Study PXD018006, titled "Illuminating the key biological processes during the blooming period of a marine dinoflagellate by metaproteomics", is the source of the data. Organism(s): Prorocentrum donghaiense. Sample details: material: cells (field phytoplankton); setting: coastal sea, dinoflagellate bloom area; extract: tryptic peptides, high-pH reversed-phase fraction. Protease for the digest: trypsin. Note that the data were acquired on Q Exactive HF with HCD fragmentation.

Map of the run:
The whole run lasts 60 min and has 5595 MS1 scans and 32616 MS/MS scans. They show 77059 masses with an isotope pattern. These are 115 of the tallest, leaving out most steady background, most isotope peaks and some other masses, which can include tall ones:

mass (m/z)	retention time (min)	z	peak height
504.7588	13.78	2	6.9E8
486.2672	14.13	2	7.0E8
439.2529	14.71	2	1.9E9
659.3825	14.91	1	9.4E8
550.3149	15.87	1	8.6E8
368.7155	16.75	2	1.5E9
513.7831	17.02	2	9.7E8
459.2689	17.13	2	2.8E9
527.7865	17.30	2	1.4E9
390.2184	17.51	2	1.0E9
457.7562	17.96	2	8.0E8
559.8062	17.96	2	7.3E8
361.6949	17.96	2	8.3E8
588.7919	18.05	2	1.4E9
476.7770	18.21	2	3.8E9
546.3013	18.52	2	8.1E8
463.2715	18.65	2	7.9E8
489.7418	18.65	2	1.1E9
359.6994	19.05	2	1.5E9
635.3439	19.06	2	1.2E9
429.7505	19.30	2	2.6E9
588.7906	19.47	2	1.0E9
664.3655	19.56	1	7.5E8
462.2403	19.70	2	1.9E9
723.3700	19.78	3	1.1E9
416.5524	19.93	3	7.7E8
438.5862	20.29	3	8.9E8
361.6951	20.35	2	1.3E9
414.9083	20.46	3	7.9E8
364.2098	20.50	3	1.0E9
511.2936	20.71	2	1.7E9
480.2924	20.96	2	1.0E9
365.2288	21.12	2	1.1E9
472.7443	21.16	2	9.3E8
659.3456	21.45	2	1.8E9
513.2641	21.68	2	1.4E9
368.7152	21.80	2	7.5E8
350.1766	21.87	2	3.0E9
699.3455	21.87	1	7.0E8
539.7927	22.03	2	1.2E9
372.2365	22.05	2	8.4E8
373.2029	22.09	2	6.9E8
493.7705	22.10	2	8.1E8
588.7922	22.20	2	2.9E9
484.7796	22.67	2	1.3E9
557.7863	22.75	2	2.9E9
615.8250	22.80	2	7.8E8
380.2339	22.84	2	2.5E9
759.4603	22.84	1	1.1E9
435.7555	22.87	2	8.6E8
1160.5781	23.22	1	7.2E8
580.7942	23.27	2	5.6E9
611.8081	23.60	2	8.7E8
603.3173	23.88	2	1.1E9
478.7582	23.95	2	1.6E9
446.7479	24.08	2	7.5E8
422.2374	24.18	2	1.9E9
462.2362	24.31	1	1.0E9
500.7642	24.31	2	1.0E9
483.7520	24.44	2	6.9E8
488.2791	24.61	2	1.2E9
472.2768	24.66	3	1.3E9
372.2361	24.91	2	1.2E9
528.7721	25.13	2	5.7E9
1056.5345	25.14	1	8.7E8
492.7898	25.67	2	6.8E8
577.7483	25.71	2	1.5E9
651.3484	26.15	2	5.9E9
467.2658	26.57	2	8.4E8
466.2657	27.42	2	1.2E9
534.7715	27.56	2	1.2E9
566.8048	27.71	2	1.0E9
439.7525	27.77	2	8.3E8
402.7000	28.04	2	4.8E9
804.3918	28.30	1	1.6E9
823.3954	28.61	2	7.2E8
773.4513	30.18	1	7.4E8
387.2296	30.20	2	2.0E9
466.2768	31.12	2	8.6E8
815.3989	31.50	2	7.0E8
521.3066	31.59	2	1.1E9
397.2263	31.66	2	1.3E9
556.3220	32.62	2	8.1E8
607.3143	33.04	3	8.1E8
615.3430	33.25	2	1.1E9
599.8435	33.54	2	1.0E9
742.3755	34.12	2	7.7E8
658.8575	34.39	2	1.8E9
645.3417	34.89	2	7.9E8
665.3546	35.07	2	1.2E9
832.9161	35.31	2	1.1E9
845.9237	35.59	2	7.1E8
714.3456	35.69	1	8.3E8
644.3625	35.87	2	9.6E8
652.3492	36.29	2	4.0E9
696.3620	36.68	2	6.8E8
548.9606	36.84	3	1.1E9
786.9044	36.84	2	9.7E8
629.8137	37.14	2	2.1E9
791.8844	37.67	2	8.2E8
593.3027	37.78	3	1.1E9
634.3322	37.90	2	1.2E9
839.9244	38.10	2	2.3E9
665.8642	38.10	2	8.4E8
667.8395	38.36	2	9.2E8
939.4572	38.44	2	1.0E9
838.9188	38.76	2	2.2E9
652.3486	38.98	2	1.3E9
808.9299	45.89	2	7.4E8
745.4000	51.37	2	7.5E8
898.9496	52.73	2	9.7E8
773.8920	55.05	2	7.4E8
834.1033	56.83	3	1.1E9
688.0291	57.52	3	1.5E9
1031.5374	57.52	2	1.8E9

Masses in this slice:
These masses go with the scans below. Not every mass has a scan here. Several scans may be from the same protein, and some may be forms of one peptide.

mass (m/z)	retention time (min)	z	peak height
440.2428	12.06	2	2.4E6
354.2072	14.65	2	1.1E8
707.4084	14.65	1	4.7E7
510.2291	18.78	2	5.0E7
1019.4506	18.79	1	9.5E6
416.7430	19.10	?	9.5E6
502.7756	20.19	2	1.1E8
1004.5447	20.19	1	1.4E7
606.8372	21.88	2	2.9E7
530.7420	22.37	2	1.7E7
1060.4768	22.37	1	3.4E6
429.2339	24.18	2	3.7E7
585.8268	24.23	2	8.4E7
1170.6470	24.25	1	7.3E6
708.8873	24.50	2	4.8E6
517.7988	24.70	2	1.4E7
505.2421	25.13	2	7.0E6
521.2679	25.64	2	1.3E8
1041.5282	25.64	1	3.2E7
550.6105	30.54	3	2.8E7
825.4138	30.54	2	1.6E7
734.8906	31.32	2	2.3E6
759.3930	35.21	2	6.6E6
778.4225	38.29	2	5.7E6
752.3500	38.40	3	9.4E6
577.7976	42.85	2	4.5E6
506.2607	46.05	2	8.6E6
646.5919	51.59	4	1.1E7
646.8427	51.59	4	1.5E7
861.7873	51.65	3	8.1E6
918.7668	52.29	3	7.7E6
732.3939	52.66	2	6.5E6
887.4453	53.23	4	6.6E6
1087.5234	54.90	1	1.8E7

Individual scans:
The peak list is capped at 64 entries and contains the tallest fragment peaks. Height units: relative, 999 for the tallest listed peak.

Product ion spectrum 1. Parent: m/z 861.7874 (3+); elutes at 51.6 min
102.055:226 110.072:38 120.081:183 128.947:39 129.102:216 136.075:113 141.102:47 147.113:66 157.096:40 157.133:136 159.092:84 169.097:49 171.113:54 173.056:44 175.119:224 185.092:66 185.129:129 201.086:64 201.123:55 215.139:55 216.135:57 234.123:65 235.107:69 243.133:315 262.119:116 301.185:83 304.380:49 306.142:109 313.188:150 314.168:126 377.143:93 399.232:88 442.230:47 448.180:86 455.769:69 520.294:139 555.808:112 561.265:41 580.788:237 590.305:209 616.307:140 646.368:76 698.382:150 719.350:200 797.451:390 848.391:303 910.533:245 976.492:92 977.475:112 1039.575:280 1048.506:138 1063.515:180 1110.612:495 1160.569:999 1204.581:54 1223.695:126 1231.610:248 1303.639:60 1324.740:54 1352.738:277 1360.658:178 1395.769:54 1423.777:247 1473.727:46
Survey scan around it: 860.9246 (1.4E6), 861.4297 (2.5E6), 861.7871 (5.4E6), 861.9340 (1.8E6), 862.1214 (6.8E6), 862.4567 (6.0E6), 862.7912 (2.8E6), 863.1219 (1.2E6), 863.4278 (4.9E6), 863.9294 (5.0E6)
Matched peaks:
  175.119 y1
  590.305 y6
  719.350 y7
  848.391 y8
  976.492 y9
  1160.569 y11
  580.788 y11²⁺
  1231.610 y12
  616.307 y12²⁺
  1360.658 y13
  1473.727 y14
  399.232 b3
  698.382 b6
  797.451 b7
  910.533 b8
  455.769 b8²⁺
  1039.575 b9
  520.294 b9²⁺
  1110.612 b10
  555.808 b10²⁺
  1223.695 b11
  1352.738 b12
  1423.777 b13
  1324.740 a12
  129.102 int GV-CO
  157.096 int GV
  157.133 int AL-CO
  171.113 int LG
  185.092 int AP[+15.9949]
  185.129 int AL
  201.086 int EA
  215.139 int LE-CO
  243.133 int LE
  313.188 int P[+15.9949]AK
  314.168 int LEA
  442.230 int P[+15.9949]AKE
  102.055 imm(E)
Peptide call: RLELGEVLEALEAP[+15.9949]AKEEGAGVMR
Estimated probability: 98%
Likely co-fragmented peptide: NFDAILAESDGIMVAR (2+, m/z 861.43): b2 262.119, b3 377.143, b4 448.180, b5 561.265, y6 646.368, y9 977.475, y10 1048.506

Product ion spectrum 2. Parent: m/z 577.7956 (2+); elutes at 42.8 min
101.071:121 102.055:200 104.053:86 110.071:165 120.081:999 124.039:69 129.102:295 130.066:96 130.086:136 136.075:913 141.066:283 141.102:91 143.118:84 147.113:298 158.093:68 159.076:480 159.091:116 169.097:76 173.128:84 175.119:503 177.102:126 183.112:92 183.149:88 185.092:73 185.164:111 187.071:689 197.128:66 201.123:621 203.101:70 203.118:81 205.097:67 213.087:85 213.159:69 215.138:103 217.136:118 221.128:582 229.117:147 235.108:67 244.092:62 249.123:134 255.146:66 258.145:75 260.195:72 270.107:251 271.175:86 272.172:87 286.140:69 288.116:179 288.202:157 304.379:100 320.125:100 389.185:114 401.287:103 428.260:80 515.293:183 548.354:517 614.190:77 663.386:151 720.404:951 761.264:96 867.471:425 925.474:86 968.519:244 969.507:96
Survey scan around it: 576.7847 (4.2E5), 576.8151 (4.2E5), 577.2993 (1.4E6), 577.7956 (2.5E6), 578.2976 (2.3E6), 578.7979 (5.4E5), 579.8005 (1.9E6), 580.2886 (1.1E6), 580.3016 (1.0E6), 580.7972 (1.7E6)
Matched peaks:
  175.119 y1
  288.202 y2
  401.287 y3
  548.354 y4
  663.386 y5
  720.404 y6
  867.471 y7
  968.519 y8
  187.071 b2
  288.116 b3
  158.093 y1-NH3
  271.175 y2-NH3
  270.107 b3-H2O
  159.076 a2
  177.102 int FG-CO
  205.097 int FG
  221.128 int TF-CO
  249.123 int TF
  320.125 int FGD
  102.055 imm(E)
  120.081 imm(F)
Peptide call: GETFGDFIIR
Estimated probability: 99%

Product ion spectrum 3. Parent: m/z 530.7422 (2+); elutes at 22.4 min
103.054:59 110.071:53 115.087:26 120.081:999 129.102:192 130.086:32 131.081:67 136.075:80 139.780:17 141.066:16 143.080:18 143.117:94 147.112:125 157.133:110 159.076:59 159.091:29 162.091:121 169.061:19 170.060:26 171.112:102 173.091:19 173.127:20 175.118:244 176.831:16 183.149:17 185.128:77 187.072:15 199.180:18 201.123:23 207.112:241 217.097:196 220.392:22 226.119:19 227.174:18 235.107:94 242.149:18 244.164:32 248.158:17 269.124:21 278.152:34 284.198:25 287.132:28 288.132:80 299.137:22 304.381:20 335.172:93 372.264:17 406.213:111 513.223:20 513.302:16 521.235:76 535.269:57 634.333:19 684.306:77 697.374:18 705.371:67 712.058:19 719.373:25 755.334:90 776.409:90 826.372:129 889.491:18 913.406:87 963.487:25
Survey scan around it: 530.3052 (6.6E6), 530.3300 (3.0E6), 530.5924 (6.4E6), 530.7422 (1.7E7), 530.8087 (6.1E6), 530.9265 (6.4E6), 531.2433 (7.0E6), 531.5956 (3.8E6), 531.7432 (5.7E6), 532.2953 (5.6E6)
Matched peaks:
  147.112 y1
  278.152 y2
  335.172 y3
  406.213 y4
  521.235 y5
  684.306 y6
  755.334 y7
  826.372 y8
  913.406 y9
  235.107 b2
  129.102 y1-H2O
  130.086 y1-NH3
  217.097 b2-H2O
  288.132 b3-H2O
  207.112 a2
  115.087 int AA-CO
  131.081 int SA-CO
  141.066 int SA-H2O
  143.080 int AA
  159.076 int SA
  187.072 int DA
  120.081 imm(F)
  136.075 imm(Y)
Peptide call: FSAAYDAGMK
Estimated probability: 99%

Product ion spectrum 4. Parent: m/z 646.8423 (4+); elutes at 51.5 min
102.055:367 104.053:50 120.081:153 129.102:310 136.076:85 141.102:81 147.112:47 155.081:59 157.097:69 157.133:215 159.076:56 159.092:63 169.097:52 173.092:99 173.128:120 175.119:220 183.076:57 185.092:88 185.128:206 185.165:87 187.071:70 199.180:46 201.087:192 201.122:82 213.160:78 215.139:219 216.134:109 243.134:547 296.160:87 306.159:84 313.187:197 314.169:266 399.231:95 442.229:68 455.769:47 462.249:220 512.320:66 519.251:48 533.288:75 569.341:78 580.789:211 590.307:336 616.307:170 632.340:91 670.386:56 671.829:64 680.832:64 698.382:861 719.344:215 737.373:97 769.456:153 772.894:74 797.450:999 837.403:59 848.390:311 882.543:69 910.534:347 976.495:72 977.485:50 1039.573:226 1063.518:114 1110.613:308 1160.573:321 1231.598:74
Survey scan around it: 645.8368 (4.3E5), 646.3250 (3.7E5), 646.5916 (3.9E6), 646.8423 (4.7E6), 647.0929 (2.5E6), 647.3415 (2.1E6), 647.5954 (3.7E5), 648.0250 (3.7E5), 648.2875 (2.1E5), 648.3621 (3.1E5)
Matched peaks:
  175.119 y1
  306.159 y2
  462.249 y4
  533.288 y5
  590.307 y6
  719.344 y7
  848.390 y8
  976.495 y9
  1160.573 y11
  580.789 y11²⁺
  1231.598 y12
  616.307 y12²⁺
  680.832 y13²⁺
  737.373 y14²⁺
  772.894 y15²⁺
  837.403 y16²⁺
  399.231 b3
  512.320 b4
  569.341 b5
  698.382 b6
  797.450 b7
  910.534 b8
  455.769 b8²⁺
  1039.573 b9
  1110.613 b10
  671.829 y13-H2O²⁺
  670.386 a6
  769.456 a7
  882.543 a8
  129.102 int GV-CO
  157.097 int GV
  157.133 int AL-CO
  159.076 int GE-CO
  173.092 int EA-CO
  183.076 int EA-H2O
  185.092 int AP[+15.9949]
  185.128 int AL
  185.165 int VL-CO
  187.071 int GE
  201.087 int EA
  213.160 int VL
  215.139 int LE-CO
  243.134 int LE
  296.160 int LEA-H2O
  313.187 int P[+15.9949]AK
  314.169 int LEA
  442.229 int P[+15.9949]AKE
  102.055 imm(E)
  104.053 imm(M)
Peptide call: RLELGEVLEALEAP[+15.9949]AKEEGAGVMR picked at isotope +1
Estimated probability: 99%

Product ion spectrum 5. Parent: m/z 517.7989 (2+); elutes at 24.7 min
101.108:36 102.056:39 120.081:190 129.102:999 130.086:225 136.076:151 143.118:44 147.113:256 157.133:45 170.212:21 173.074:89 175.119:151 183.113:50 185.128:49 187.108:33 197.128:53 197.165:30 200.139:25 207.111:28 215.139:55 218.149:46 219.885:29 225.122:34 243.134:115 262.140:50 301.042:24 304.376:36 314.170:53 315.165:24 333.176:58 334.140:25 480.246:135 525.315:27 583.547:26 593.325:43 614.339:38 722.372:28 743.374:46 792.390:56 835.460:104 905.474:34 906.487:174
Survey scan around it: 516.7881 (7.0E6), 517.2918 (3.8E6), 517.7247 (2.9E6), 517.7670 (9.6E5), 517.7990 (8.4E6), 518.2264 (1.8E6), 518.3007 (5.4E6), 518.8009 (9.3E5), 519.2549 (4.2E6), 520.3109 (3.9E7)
Matched peaks:
  147.113 y1
  262.140 y2
  333.176 y3
  480.246 y4
  593.325 y5
  722.372 y6
  835.460 y7
  906.487 y8
  200.139 b2
  129.102 y1-H2O
  130.086 y1-NH3
  315.165 y3-H2O
  183.113 b2-NH3
  101.108 a1
  314.170 int ALE
  334.140 int FAD
  102.056 imm(E)
  120.081 imm(F)
Peptide call: KALEIFADK
Estimated probability: 99%

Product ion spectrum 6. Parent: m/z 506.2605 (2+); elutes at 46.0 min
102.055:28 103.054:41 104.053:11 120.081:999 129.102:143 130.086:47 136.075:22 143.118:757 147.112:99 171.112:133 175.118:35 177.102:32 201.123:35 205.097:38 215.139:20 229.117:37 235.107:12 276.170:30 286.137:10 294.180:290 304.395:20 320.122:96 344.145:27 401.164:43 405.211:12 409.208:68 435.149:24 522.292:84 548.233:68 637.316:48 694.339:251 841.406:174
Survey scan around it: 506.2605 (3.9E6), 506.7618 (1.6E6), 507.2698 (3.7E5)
Matched peaks:
  147.112 y1
  294.180 y2
  409.208 y3
  522.292 y4
  637.316 y5
  694.339 y6
  841.406 y7
  171.112 b2
  129.102 y1-H2O
  130.086 y1-NH3
  276.170 y2-H2O
  143.118 a2
  177.102 int FG-CO
  201.123 int DL-CO
  205.097 int FG
  229.117 int DL
  286.137 int GDL
  320.122 int FGD
  344.145 int DLD
  401.164 int GDLD
  120.081 imm(F)
Peptide call: GLFGDLDFK
Estimated probability: 99%

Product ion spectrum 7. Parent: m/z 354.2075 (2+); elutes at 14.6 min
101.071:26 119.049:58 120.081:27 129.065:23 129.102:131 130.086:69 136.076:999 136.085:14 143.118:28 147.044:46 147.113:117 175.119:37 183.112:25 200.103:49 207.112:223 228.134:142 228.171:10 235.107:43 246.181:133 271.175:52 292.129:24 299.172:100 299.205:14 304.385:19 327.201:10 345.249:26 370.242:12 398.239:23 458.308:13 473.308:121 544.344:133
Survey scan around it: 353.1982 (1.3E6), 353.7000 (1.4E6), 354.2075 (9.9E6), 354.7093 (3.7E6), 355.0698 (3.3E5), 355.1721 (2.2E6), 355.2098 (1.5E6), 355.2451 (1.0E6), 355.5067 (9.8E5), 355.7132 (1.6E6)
Matched peaks:
  147.113 y1
  246.181 y2
  345.249 y3
  473.308 y5
  544.344 y6
  235.107 b2
  292.129 b3
  129.102 y1-H2O
  130.086 y1-NH3
  228.171 y2-H2O
  207.112 a2
  101.071 int AG-CO
  129.065 int AG
  200.103 int AGA
  228.134 int GAV
  299.172 int AGAV
  327.201 int GAVV
  136.076 imm(Y)
Peptide call: YAGAVVK
Estimated probability: 90%

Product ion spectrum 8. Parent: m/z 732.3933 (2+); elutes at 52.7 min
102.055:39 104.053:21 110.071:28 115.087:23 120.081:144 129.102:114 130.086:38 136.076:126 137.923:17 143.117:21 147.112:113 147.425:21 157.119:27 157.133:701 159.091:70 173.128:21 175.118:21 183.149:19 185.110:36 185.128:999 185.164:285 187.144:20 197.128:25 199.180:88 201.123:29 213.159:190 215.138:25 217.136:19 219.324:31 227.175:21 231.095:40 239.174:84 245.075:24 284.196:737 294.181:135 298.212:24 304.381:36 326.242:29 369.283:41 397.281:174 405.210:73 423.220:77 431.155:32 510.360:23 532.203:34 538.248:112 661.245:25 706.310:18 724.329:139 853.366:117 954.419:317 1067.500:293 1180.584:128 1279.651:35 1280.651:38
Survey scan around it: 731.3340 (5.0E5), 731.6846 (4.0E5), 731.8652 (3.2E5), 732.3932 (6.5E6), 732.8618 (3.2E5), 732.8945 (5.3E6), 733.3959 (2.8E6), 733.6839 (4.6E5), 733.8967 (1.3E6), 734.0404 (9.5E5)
Matched peaks:
  147.112 y1
  294.181 y2
  423.220 y3
  538.248 y4
  724.329 y5
  853.366 y6
  954.419 y7
  1067.500 y8
  1180.584 y9
  1279.651 y10
  185.128 b2
  284.196 b3
  397.281 b4
  510.360 b5
  129.102 y1-H2O
  130.086 y1-NH3
  405.210 y3-H2O
  706.310 y5-H2O
  157.133 a2
  369.283 a4
  185.164 int IV-CO
  187.144 int LT-CO
  197.128 int LT-H2O
  199.180 int IL-CO
  213.159 int IV
  215.138 int LT
  227.175 int IL
  231.095 int TE
  245.075 int DE
  326.242 int IVI
  431.155 int EWD
  532.203 int TEWD
  102.055 imm(E)
  120.081 imm(F)
  159.091 imm(W)
  1280.651 y10 M+1
Peptide call: AIVILTEWDEFK
Estimated probability: 99%

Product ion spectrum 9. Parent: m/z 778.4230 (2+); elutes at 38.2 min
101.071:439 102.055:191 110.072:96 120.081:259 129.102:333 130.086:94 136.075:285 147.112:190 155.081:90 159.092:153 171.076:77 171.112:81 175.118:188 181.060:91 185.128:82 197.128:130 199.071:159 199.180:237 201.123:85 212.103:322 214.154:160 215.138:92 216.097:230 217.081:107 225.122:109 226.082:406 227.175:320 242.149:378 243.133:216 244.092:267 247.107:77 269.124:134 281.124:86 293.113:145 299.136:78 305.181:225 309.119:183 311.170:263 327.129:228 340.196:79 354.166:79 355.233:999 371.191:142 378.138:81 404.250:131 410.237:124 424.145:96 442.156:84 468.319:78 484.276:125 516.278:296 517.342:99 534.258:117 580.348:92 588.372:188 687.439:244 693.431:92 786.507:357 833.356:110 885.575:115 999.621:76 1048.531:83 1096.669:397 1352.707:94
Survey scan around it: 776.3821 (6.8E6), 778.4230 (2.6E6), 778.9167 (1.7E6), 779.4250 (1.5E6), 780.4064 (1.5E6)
Matched peaks:
  147.112 y1
  305.181 y3
  404.250 y4
  588.372 y6
  687.439 y7
  786.507 y8
  885.575 y9
  999.621 y10
  1096.669 y11
  244.092 b2
  129.102 y1-H2O
  130.086 y1-NH3
  226.082 b2-H2O
  327.129 b3-H2O
  442.156 b4-H2O
  102.055 a1
  216.097 a2
  311.170 int PNV
  410.237 int PNVV
  580.348 int PNVVVA
Peptide call: ENTDPNVVVALVGTK
Estimated probability: 99%

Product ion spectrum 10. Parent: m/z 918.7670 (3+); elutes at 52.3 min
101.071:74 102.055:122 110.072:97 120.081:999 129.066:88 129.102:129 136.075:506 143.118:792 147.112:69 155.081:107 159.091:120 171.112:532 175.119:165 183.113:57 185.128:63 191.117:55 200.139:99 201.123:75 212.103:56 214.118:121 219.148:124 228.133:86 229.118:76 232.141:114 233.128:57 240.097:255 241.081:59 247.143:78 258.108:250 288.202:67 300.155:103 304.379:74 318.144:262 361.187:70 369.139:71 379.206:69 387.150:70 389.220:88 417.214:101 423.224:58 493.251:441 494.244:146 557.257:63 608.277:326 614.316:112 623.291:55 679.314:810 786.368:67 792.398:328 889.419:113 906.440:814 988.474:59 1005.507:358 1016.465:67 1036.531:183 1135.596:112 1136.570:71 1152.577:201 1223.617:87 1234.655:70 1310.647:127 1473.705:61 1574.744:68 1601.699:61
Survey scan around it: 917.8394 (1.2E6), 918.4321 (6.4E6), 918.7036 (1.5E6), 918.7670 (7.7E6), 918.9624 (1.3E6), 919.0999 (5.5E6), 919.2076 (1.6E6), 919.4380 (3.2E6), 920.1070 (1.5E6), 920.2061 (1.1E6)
Matched peaks:
  175.119 y1
  232.141 y2
  379.206 y3
  493.251 y4
  608.277 y5
  679.314 y6
  792.398 y7
  906.440 y8
  1005.507 y9
  1152.577 y10
  1223.617 y11
  1310.647 y12
  1473.705 y13
  1574.744 y14
  171.112 b2
  300.155 b3
  557.257 b5
  1601.699 b15
  889.419 y8-NH3
  988.474 y9-NH3
  143.118 a2
  185.128 int LA
  200.139 int NL-CO
  201.123 int VE-CO
  214.118 int VN
  219.148 int FV-CO
  228.133 int NL
  229.118 int VE
  240.097 int EQ-H2O
  247.143 int FV
  258.108 int EQ
  361.187 int FVN
  369.139 int EQE-H2O
  387.150 int EQE
  101.071 imm(Q)
  102.055 imm(E)
  110.072 imm(H)
  120.081 imm(F)
  136.075 imm(Y)
Peptide call: AVEQEEGGIHETYSAFVNLADNFGR picked at isotope +1
Estimated probability: 99%

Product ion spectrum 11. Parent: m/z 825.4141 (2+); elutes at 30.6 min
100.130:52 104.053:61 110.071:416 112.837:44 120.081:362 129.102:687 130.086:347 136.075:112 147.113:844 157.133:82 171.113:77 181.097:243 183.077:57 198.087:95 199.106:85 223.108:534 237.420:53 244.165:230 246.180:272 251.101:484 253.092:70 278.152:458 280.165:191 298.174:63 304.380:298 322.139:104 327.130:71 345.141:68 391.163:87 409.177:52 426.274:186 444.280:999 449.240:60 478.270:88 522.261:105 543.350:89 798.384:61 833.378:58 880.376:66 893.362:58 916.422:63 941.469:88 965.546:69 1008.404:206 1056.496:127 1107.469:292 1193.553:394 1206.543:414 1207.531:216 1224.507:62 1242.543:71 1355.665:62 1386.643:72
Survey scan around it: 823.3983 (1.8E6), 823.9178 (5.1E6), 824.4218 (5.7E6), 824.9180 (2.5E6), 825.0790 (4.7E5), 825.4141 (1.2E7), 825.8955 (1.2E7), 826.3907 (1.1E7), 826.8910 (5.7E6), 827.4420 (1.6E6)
Matched peaks:
  147.113 y1
  246.180 y2
  444.280 y4
  543.350 y5
  965.546 y9
  251.101 b2
  322.139 b3
  1008.404 b9
  1107.469 b10
  1206.543 b11
  129.102 y1-H2O
  130.086 y1-NH3
  426.274 y4-H2O
  391.163 b4-H2O
  1386.643 b13-H2O
  223.108 a2
  171.113 int PT-CO
  181.097 int PT-H2O
  199.106 int PT
  280.165 int VPT-H2O
  298.174 int VPT
  110.071 imm(H)
  120.081 imm(F)
  136.075 imm(Y)
Peptide call: SYASFEHADVVPTVK
Estimated probability: 99%

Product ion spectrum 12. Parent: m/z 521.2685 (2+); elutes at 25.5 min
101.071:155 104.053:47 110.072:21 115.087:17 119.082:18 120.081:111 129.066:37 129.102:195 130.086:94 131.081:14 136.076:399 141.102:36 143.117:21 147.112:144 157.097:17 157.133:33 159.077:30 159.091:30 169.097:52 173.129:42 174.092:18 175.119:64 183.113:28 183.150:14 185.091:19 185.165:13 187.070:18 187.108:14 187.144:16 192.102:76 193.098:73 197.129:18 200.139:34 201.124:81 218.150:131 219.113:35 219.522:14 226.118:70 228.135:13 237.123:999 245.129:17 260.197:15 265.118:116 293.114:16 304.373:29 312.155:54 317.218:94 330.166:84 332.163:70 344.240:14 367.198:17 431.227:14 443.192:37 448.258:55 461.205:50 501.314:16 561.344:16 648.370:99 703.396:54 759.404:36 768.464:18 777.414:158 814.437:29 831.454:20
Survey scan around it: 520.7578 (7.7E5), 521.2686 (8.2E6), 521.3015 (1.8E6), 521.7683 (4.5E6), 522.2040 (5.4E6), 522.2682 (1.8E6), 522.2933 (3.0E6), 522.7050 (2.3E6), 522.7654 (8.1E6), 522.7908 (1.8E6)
Matched peaks:
  147.112 y1
  218.150 y2
  317.218 y3
  448.258 y4
  561.344 y5
  648.370 y6
  777.414 y7
  265.118 b2
  129.102 y1-H2O
  130.086 y1-NH3
  200.139 y2-H2O
  201.124 y2-NH3
  431.227 y4-NH3
  759.404 y7-H2O
  237.123 a2
  245.129 int LM
  293.114 int YE
  312.155 int ESL-H2O
  330.166 int ESL
  332.163 int SLM
  461.205 int ESLM
  104.053 imm(M)
  136.076 imm(Y)
Peptide call: TYESLMVAK
Estimated probability: 99%

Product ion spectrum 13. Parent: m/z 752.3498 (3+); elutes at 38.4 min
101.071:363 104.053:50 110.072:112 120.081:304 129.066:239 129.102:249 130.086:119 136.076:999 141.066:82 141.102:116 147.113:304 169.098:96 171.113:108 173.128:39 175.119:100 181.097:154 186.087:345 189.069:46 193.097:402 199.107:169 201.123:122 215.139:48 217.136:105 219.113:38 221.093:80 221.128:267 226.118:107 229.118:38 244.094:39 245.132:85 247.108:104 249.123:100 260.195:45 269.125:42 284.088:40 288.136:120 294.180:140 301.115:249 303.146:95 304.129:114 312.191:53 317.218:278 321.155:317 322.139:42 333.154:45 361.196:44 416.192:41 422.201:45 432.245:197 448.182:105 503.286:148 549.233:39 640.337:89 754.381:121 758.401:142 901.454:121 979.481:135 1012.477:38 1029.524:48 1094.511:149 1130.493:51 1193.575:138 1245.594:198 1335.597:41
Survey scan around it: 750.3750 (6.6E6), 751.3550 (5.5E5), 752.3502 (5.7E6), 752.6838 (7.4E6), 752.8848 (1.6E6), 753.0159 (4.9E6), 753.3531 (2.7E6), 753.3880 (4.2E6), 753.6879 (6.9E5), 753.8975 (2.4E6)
Matched peaks:
  147.113 y1
  260.195 y2
  317.218 y3
  432.245 y4
  503.286 y5
  640.337 y6
  754.381 y7
  901.454 y8
  1029.524 y9
  1245.594 y11
  129.066 b2
  186.087 b3
  129.102 y1-H2O
  130.086 y1-NH3
  1012.477 y9-NH3
  101.071 a2
  171.113 int GL
  173.128 int IS-CO
  193.097 int GY-CO
  201.123 int IS
  221.093 int GY
  221.128 int TF-CO
  229.118 int DI
  244.094 int QD
  249.123 int TF
  301.115 int GQD
  304.129 int GYT-H2O
  322.139 int GYT
  333.154 int FGQ
  448.182 int FGQD
  110.072 imm(H)
  120.081 imm(F)
  136.076 imm(Y)
Peptide call: GAGYTFGQDISEQFNHAN[+0.9840]GLK
Estimated probability: 99%

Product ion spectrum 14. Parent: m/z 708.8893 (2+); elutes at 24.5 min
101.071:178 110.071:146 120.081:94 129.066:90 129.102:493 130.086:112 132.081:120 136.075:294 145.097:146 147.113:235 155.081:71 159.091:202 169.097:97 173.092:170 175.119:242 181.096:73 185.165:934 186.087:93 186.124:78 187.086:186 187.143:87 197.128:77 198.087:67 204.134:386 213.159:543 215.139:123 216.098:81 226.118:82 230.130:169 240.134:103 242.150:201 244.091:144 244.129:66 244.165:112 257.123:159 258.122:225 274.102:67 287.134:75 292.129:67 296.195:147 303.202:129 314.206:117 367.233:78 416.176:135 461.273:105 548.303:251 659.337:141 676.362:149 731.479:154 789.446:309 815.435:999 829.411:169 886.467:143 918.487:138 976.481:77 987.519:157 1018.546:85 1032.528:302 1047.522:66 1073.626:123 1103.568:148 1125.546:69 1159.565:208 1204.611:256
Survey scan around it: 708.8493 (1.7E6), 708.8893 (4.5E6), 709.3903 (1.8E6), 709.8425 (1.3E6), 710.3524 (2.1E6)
Matched peaks: no ion series assigned
Peptide call: none found

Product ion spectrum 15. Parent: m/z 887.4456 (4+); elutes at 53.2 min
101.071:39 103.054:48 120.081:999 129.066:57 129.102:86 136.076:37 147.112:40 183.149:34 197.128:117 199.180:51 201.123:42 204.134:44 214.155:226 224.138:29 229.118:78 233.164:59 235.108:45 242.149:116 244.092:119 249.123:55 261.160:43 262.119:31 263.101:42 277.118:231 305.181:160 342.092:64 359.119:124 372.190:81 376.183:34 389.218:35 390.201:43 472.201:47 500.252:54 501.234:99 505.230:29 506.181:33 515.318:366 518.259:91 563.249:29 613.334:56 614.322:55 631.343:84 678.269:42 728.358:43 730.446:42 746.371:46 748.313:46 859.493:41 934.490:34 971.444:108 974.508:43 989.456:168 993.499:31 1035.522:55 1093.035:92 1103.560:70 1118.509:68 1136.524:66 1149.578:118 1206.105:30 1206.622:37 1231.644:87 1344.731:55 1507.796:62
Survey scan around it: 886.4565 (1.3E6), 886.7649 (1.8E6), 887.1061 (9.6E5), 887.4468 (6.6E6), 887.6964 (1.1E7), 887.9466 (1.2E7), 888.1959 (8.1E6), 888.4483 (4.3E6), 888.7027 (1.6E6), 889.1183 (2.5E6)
Matched peaks: no ion series assigned
Peptide call: no peptide assigned

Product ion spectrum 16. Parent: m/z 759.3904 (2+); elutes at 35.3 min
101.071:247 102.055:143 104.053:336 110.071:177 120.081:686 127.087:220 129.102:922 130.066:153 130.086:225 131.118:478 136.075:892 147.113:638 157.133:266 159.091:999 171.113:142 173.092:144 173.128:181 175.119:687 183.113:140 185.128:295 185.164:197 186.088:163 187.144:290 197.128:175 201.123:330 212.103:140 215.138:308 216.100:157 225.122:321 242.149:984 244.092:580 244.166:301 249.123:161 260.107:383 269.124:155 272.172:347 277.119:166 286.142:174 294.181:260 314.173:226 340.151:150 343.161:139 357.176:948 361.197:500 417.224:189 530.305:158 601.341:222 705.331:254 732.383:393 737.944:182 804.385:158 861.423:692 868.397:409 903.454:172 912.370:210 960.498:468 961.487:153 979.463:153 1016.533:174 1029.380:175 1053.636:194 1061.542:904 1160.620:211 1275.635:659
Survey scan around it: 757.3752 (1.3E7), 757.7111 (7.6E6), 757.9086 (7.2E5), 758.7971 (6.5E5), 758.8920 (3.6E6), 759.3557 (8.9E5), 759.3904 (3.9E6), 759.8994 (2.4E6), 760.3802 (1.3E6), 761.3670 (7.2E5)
Matched peaks:
  175.119 y1
  417.224 y4
  530.305 y5
  601.341 y6
  732.383 y7
  861.423 y8
  960.498 y9
  1061.542 y10
  1160.620 y11
  1275.635 y12
  242.149 b2
  357.176 b3
  225.122 b2-NH3
  340.151 b3-NH3
  343.161 int QDV
  101.071 imm(Q)
  102.055 imm(E)
  104.053 imm(M)
Peptide call: IQDVTVEMAINGAR picked at isotope +1
Estimated probability: 99%

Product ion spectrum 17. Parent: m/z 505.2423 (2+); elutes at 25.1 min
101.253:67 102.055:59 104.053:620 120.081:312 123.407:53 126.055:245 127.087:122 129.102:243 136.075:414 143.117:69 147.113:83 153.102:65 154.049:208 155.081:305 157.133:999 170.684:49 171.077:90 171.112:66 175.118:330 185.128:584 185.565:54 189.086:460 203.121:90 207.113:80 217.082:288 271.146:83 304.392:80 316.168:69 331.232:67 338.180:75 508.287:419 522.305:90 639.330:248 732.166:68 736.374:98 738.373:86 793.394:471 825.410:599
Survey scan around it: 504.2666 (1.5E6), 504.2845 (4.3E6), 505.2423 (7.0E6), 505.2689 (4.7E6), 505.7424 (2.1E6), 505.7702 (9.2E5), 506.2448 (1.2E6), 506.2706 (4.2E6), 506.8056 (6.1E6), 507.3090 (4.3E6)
Matched peaks:
  175.118 y1
  338.180 y2
  508.287 y4
  639.330 y5
  736.374 y6
  793.394 y7
  217.082 b2
  189.086 a2
  127.087 int GP-CO
  143.117 int GL-CO
  155.081 int GP
  171.112 int GL
  102.055 imm(E)
  104.053 imm(M)
  136.075 imm(Y)
Peptide call: SEGPMGLYR
Estimated probability: 99%

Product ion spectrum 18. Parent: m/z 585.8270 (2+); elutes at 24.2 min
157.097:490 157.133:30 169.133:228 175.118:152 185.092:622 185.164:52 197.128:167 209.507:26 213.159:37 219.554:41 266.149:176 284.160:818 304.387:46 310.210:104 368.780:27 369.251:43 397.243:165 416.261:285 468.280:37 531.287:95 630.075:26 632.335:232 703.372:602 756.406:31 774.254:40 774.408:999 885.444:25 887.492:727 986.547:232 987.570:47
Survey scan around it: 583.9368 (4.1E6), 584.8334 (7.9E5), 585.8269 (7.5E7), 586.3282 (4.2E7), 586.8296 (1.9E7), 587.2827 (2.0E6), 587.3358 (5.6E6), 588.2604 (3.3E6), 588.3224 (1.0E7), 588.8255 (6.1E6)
Matched peaks:
  175.118 y1
  416.261 y4
  531.287 y5
  632.335 y6
  703.372 y7
  774.408 y8
  887.492 y9
  185.092 b2
  284.160 b3
  397.243 b4
  468.280 b5
  266.149 b3-H2O
  157.097 a2
  369.251 a4
  169.133 int PV-CO
  185.164 int VL-CO
  197.128 int PV
  213.159 int VL
  310.210 int PVL
Peptide call: SPVLAATDVAAR
Estimated probability: 99%

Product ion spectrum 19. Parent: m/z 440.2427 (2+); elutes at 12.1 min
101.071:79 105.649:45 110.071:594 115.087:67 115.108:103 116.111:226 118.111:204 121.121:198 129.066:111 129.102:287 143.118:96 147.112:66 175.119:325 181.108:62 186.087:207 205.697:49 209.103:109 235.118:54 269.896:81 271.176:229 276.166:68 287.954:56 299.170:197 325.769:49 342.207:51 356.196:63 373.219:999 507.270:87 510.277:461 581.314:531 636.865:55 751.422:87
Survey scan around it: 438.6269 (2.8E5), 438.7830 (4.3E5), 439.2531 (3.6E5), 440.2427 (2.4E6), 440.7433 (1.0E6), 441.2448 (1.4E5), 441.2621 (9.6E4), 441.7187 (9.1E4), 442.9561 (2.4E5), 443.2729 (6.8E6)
Matched peaks:
  175.119 y1
  276.166 y2
  373.219 y3
  510.277 y4
  581.314 y5
  751.422 y7
  129.066 b2
  186.087 b3
  299.170 b4
  507.270 b6
  356.196 y3-NH3
  101.071 a2
  271.176 a4
  181.108 int AH-CO
  209.103 int AH
  235.118 int HP
  110.071 imm(H)
Peptide call: AGGLAHPTR
Estimated probability: 99%

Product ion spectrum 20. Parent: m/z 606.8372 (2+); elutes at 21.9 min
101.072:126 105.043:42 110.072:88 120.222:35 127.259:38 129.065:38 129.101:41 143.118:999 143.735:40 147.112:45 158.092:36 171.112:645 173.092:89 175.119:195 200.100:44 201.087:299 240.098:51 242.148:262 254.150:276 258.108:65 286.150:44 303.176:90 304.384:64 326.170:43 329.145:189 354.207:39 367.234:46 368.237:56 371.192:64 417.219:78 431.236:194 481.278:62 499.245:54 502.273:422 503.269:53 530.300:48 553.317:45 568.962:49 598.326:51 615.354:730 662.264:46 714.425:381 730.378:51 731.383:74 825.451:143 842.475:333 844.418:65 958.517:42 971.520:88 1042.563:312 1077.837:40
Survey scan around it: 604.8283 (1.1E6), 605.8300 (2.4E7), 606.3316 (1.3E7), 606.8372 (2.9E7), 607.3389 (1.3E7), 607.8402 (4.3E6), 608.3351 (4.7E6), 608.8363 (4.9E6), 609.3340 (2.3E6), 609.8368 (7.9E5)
Matched peaks:
  175.119 y1
  303.176 y2
  431.236 y3
  502.273 y4
  615.354 y5
  714.425 y6
  842.475 y7
  971.520 y8
  1042.563 y9
  171.112 b2
  242.148 b3
  371.192 b4
  499.245 b5
  598.326 b6
  158.092 y1-NH3
  286.150 y2-NH3
  825.451 y7-NH3
  143.118 a2
  173.092 int AE-CO
  201.087 int AE
  240.098 int EQ-H2O
  258.108 int EQ
  329.145 int AEQ
  101.072 imm(Q)
Peptide call: AVAEQVLAQQR
Estimated probability: 99%

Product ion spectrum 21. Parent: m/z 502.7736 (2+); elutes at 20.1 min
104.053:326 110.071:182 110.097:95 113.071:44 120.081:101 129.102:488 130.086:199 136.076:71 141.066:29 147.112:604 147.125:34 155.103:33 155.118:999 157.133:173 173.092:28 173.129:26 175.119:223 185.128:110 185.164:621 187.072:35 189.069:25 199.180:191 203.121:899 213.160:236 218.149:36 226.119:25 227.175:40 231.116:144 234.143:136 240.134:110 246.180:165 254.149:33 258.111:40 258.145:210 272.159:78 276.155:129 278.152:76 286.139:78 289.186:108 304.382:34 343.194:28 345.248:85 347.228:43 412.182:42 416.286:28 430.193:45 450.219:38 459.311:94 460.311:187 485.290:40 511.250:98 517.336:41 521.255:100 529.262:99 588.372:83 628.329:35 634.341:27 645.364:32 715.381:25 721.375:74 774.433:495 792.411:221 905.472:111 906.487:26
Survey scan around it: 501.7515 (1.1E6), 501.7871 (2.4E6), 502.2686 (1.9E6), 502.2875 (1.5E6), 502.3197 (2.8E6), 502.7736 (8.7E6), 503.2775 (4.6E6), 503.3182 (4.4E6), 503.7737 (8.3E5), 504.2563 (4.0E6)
Matched peaks:
  147.112 y1
  246.180 y2
  345.248 y3
  416.286 y4
  517.336 y5
  588.372 y6
  774.433 y8
  905.472 y9
  231.116 b2
  129.102 y1-H2O
  130.086 y1-NH3
  203.121 a2
  254.149 int TAV-H2O
  272.159 int TAV
  343.194 int ATAV
  104.053 imm(M)
Peptide call: VMGEATAVVK
Estimated probability: 99%

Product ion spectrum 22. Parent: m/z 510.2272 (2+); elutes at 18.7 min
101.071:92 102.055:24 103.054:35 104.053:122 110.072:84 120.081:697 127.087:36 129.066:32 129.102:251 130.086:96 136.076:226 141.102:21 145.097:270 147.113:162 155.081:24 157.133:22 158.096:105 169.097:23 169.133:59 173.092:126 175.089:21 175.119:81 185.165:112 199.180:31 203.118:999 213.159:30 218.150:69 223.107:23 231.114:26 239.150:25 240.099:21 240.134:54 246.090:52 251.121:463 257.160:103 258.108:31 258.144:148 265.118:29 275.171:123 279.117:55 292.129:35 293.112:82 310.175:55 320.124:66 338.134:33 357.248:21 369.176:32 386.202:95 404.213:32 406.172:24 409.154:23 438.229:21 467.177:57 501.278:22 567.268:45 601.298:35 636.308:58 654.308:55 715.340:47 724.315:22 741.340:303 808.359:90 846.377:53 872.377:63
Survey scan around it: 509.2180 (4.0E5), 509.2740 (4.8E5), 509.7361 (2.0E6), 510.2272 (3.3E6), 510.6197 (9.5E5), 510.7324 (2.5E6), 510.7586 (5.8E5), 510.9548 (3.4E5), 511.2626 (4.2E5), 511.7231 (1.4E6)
Matched peaks:
  147.113 y1
  275.171 y2
  404.213 y3
  654.308 y5
  741.340 y6
  872.377 y7
  279.117 b2
  129.102 y1-H2O
  130.086 y1-NH3
  257.160 y2-H2O
  258.144 y2-NH3
  386.202 y3-H2O
  724.315 y6-NH3
  251.121 a2
  240.099 int EQ-H2O
  258.108 int EQ
  265.118 int YE-CO
  293.112 int YE
  320.124 int SSY-H2O
  338.134 int SSY
  467.177 int SSYE
  101.071 imm(Q)
  102.055 imm(E)
  104.053 imm(M)
  120.081 imm(F)
  136.076 imm(Y)
Peptide call: FMSSYEQK
Estimated probability: 99%

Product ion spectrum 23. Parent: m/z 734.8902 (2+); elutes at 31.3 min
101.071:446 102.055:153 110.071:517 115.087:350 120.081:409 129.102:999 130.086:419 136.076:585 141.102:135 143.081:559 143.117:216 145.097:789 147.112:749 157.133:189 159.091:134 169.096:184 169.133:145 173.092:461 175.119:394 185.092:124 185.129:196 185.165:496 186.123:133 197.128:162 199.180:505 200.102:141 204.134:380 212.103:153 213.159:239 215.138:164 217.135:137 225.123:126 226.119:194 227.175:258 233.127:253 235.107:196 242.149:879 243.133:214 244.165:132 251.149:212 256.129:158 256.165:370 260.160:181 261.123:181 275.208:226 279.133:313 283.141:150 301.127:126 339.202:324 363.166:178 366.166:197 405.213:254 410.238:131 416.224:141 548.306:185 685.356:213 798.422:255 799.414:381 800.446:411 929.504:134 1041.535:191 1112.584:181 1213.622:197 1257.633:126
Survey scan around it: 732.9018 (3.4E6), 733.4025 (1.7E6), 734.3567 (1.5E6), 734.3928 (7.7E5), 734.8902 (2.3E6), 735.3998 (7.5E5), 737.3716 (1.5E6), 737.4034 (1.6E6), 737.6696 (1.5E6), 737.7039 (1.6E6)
Matched peaks:
  147.112 y1
  204.134 y2
  548.306 y6
  685.356 y7
  1041.535 y10
  1112.584 y11
  1213.622 y12
  143.081 b1
  256.165 b2
  129.102 y1-H2O
  130.086 y1-NH3
  186.123 y2-H2O
  339.202 b3-H2O
  410.238 b4-H2O
  115.087 a1
  102.055 imm(E)
  110.071 imm(H)
Peptide call: [+43.0058]-VLTANELHSGTVGK
Estimated probability: 85%
Competing matches: something unlisted [15%]

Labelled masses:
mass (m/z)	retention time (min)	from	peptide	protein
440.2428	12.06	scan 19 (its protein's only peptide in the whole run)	AGGLAHPTR	CSD domain-containing protein (A0ABN9UWB6) (rests on one peptide)
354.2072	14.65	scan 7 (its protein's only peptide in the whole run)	YAGAVVK	Gustatory receptor (A0ABN9XAC3) (rests on one peptide)
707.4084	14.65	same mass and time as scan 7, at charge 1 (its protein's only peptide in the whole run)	YAGAVVK	Gustatory receptor (A0ABN9XAC3) (rests on one peptide)
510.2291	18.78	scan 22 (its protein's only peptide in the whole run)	FMSSYEQK	Matrin-type domain-containing protein (A0ABN9TTA9) (rests on one peptide)
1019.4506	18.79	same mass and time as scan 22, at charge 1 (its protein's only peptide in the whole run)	FMSSYEQK	Matrin-type domain-containing protein (A0ABN9TTA9) (rests on one peptide)
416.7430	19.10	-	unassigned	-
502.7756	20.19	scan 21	VMGEATAVVK	EF-hand domain-containing protein (A0ABN9XMU2)
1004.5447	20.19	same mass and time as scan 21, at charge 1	VMGEATAVVK	EF-hand domain-containing protein (A0ABN9XMU2)
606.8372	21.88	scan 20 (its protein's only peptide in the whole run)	AVAEQVLAQQR	Uncharacterized protein (A0ABN9S288) (rests on one peptide)
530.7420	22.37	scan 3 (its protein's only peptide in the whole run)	FSAAYDAGMK	Citrate synthase (A0ABN9WCP8) (rests on one peptide)
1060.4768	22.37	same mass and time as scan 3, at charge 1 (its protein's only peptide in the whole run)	FSAAYDAGMK	Citrate synthase (A0ABN9WCP8) (rests on one peptide)
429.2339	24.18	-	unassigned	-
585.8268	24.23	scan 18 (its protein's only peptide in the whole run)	SPVLAATDVAAR	Helicase C-terminal domain-containing protein (A0ABN9WNQ3) (rests on one peptide)
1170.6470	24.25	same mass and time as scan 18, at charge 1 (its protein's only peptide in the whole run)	SPVLAATDVAAR	Helicase C-terminal domain-containing protein (A0ABN9WNQ3) (rests on one peptide)
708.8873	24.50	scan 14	unassigned	-
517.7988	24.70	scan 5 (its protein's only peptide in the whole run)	KALEIFADK	6-phosphogluconolactonase (A0ABN9XVY6) (rests on one peptide)
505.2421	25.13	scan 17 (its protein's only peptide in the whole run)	SEGPMGLYR	Uncharacterized protein (A0ABN9QTS4) (rests on one peptide)
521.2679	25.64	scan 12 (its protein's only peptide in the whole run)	TYESLMVAK	Uncharacterized protein (A0ABN9UD29) (rests on one peptide)
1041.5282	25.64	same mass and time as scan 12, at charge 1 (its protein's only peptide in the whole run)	TYESLMVAK	Uncharacterized protein (A0ABN9UD29) (rests on one peptide)
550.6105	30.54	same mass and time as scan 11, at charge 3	SYASFEHADVVPTVK	threonine synthase (A0ABN9X9D0)
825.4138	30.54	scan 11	SYASFEHADVVPTVK	threonine synthase (A0ABN9X9D0)
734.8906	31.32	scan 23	[+43.0058]-VLTANELHSGTVGK	a variant or close relative of UDP-glucose 6-dehydrogenase (A0ABN9TII2)
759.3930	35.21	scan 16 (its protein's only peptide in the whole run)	IQDVTVEMAINGAR picked at isotope +1	Citrate synthase (A0ABN9WCP8) (rests on one peptide)
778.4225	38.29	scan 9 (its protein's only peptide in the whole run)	ENTDPNVVVALVGTK	Uncharacterized protein (A0ABN9UPM2) (rests on one peptide)
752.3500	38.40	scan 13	GAGYTFGQDISEQFNHAN[+0.9840]GLK	Serine/threonine-protein phosphatase (A0ABN9U1M4)
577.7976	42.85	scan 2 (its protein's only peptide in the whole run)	GETFGDFIIR	Flavodoxin-like domain-containing protein (A0ABN9S7V0) (rests on one peptide)
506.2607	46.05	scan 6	GLFGDLDFK	threonine synthase (A0ABN9X9D0)
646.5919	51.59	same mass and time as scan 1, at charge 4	RLELGEVLEALEAP[+15.9949]AKEEGAGVMR	EF-hand domain-containing protein (A0ABN9XMU2)
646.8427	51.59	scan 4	RLELGEVLEALEAP[+15.9949]AKEEGAGVMR picked at isotope +1	EF-hand domain-containing protein (A0ABN9XMU2)
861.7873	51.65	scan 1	RLELGEVLEALEAP[+15.9949]AKEEGAGVMR	EF-hand domain-containing protein (A0ABN9XMU2)
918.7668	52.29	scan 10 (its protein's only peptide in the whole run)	AVEQEEGGIHETYSAFVNLADNFGR picked at isotope +1	Tetratricopeptide repeat protein (A0ABN9V7T8) (rests on one peptide)
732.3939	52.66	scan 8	AIVILTEWDEFK	UDP-glucose 6-dehydrogenase (A0ABN9TII2)
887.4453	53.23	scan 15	unassigned	-
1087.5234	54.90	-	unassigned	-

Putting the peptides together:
- Scans 1, 4 and 21: 2 peptides of EF-hand domain-containing protein (PCOR1329_LOCUS76909, A0ABN9XMU2, Prorocentrum cordatum). These scans cover residues 355-364 and 796-819 of its 924 residues.
- Scans 3 and 16: 2 peptides of Citrate synthase (PCOR1329_LOCUS66132, A0ABN9WCP8, Prorocentrum cordatum). These scans cover residues 63-76 and 184-193 of its 467 residues.
- Scans 6 and 11: 2 peptides of threonine synthase (PCOR1329_LOCUS73761, A0ABN9X9D0, Prorocentrum cordatum). These scans cover residues 86-100 and 209-217 of its 254 residues.
- Scans 8 and 23: 2 peptides of UDP-glucose 6-dehydrogenase (PCOR1329_LOCUS39441, A0ABN9TII2, Prorocentrum cordatum) or of its close relatives.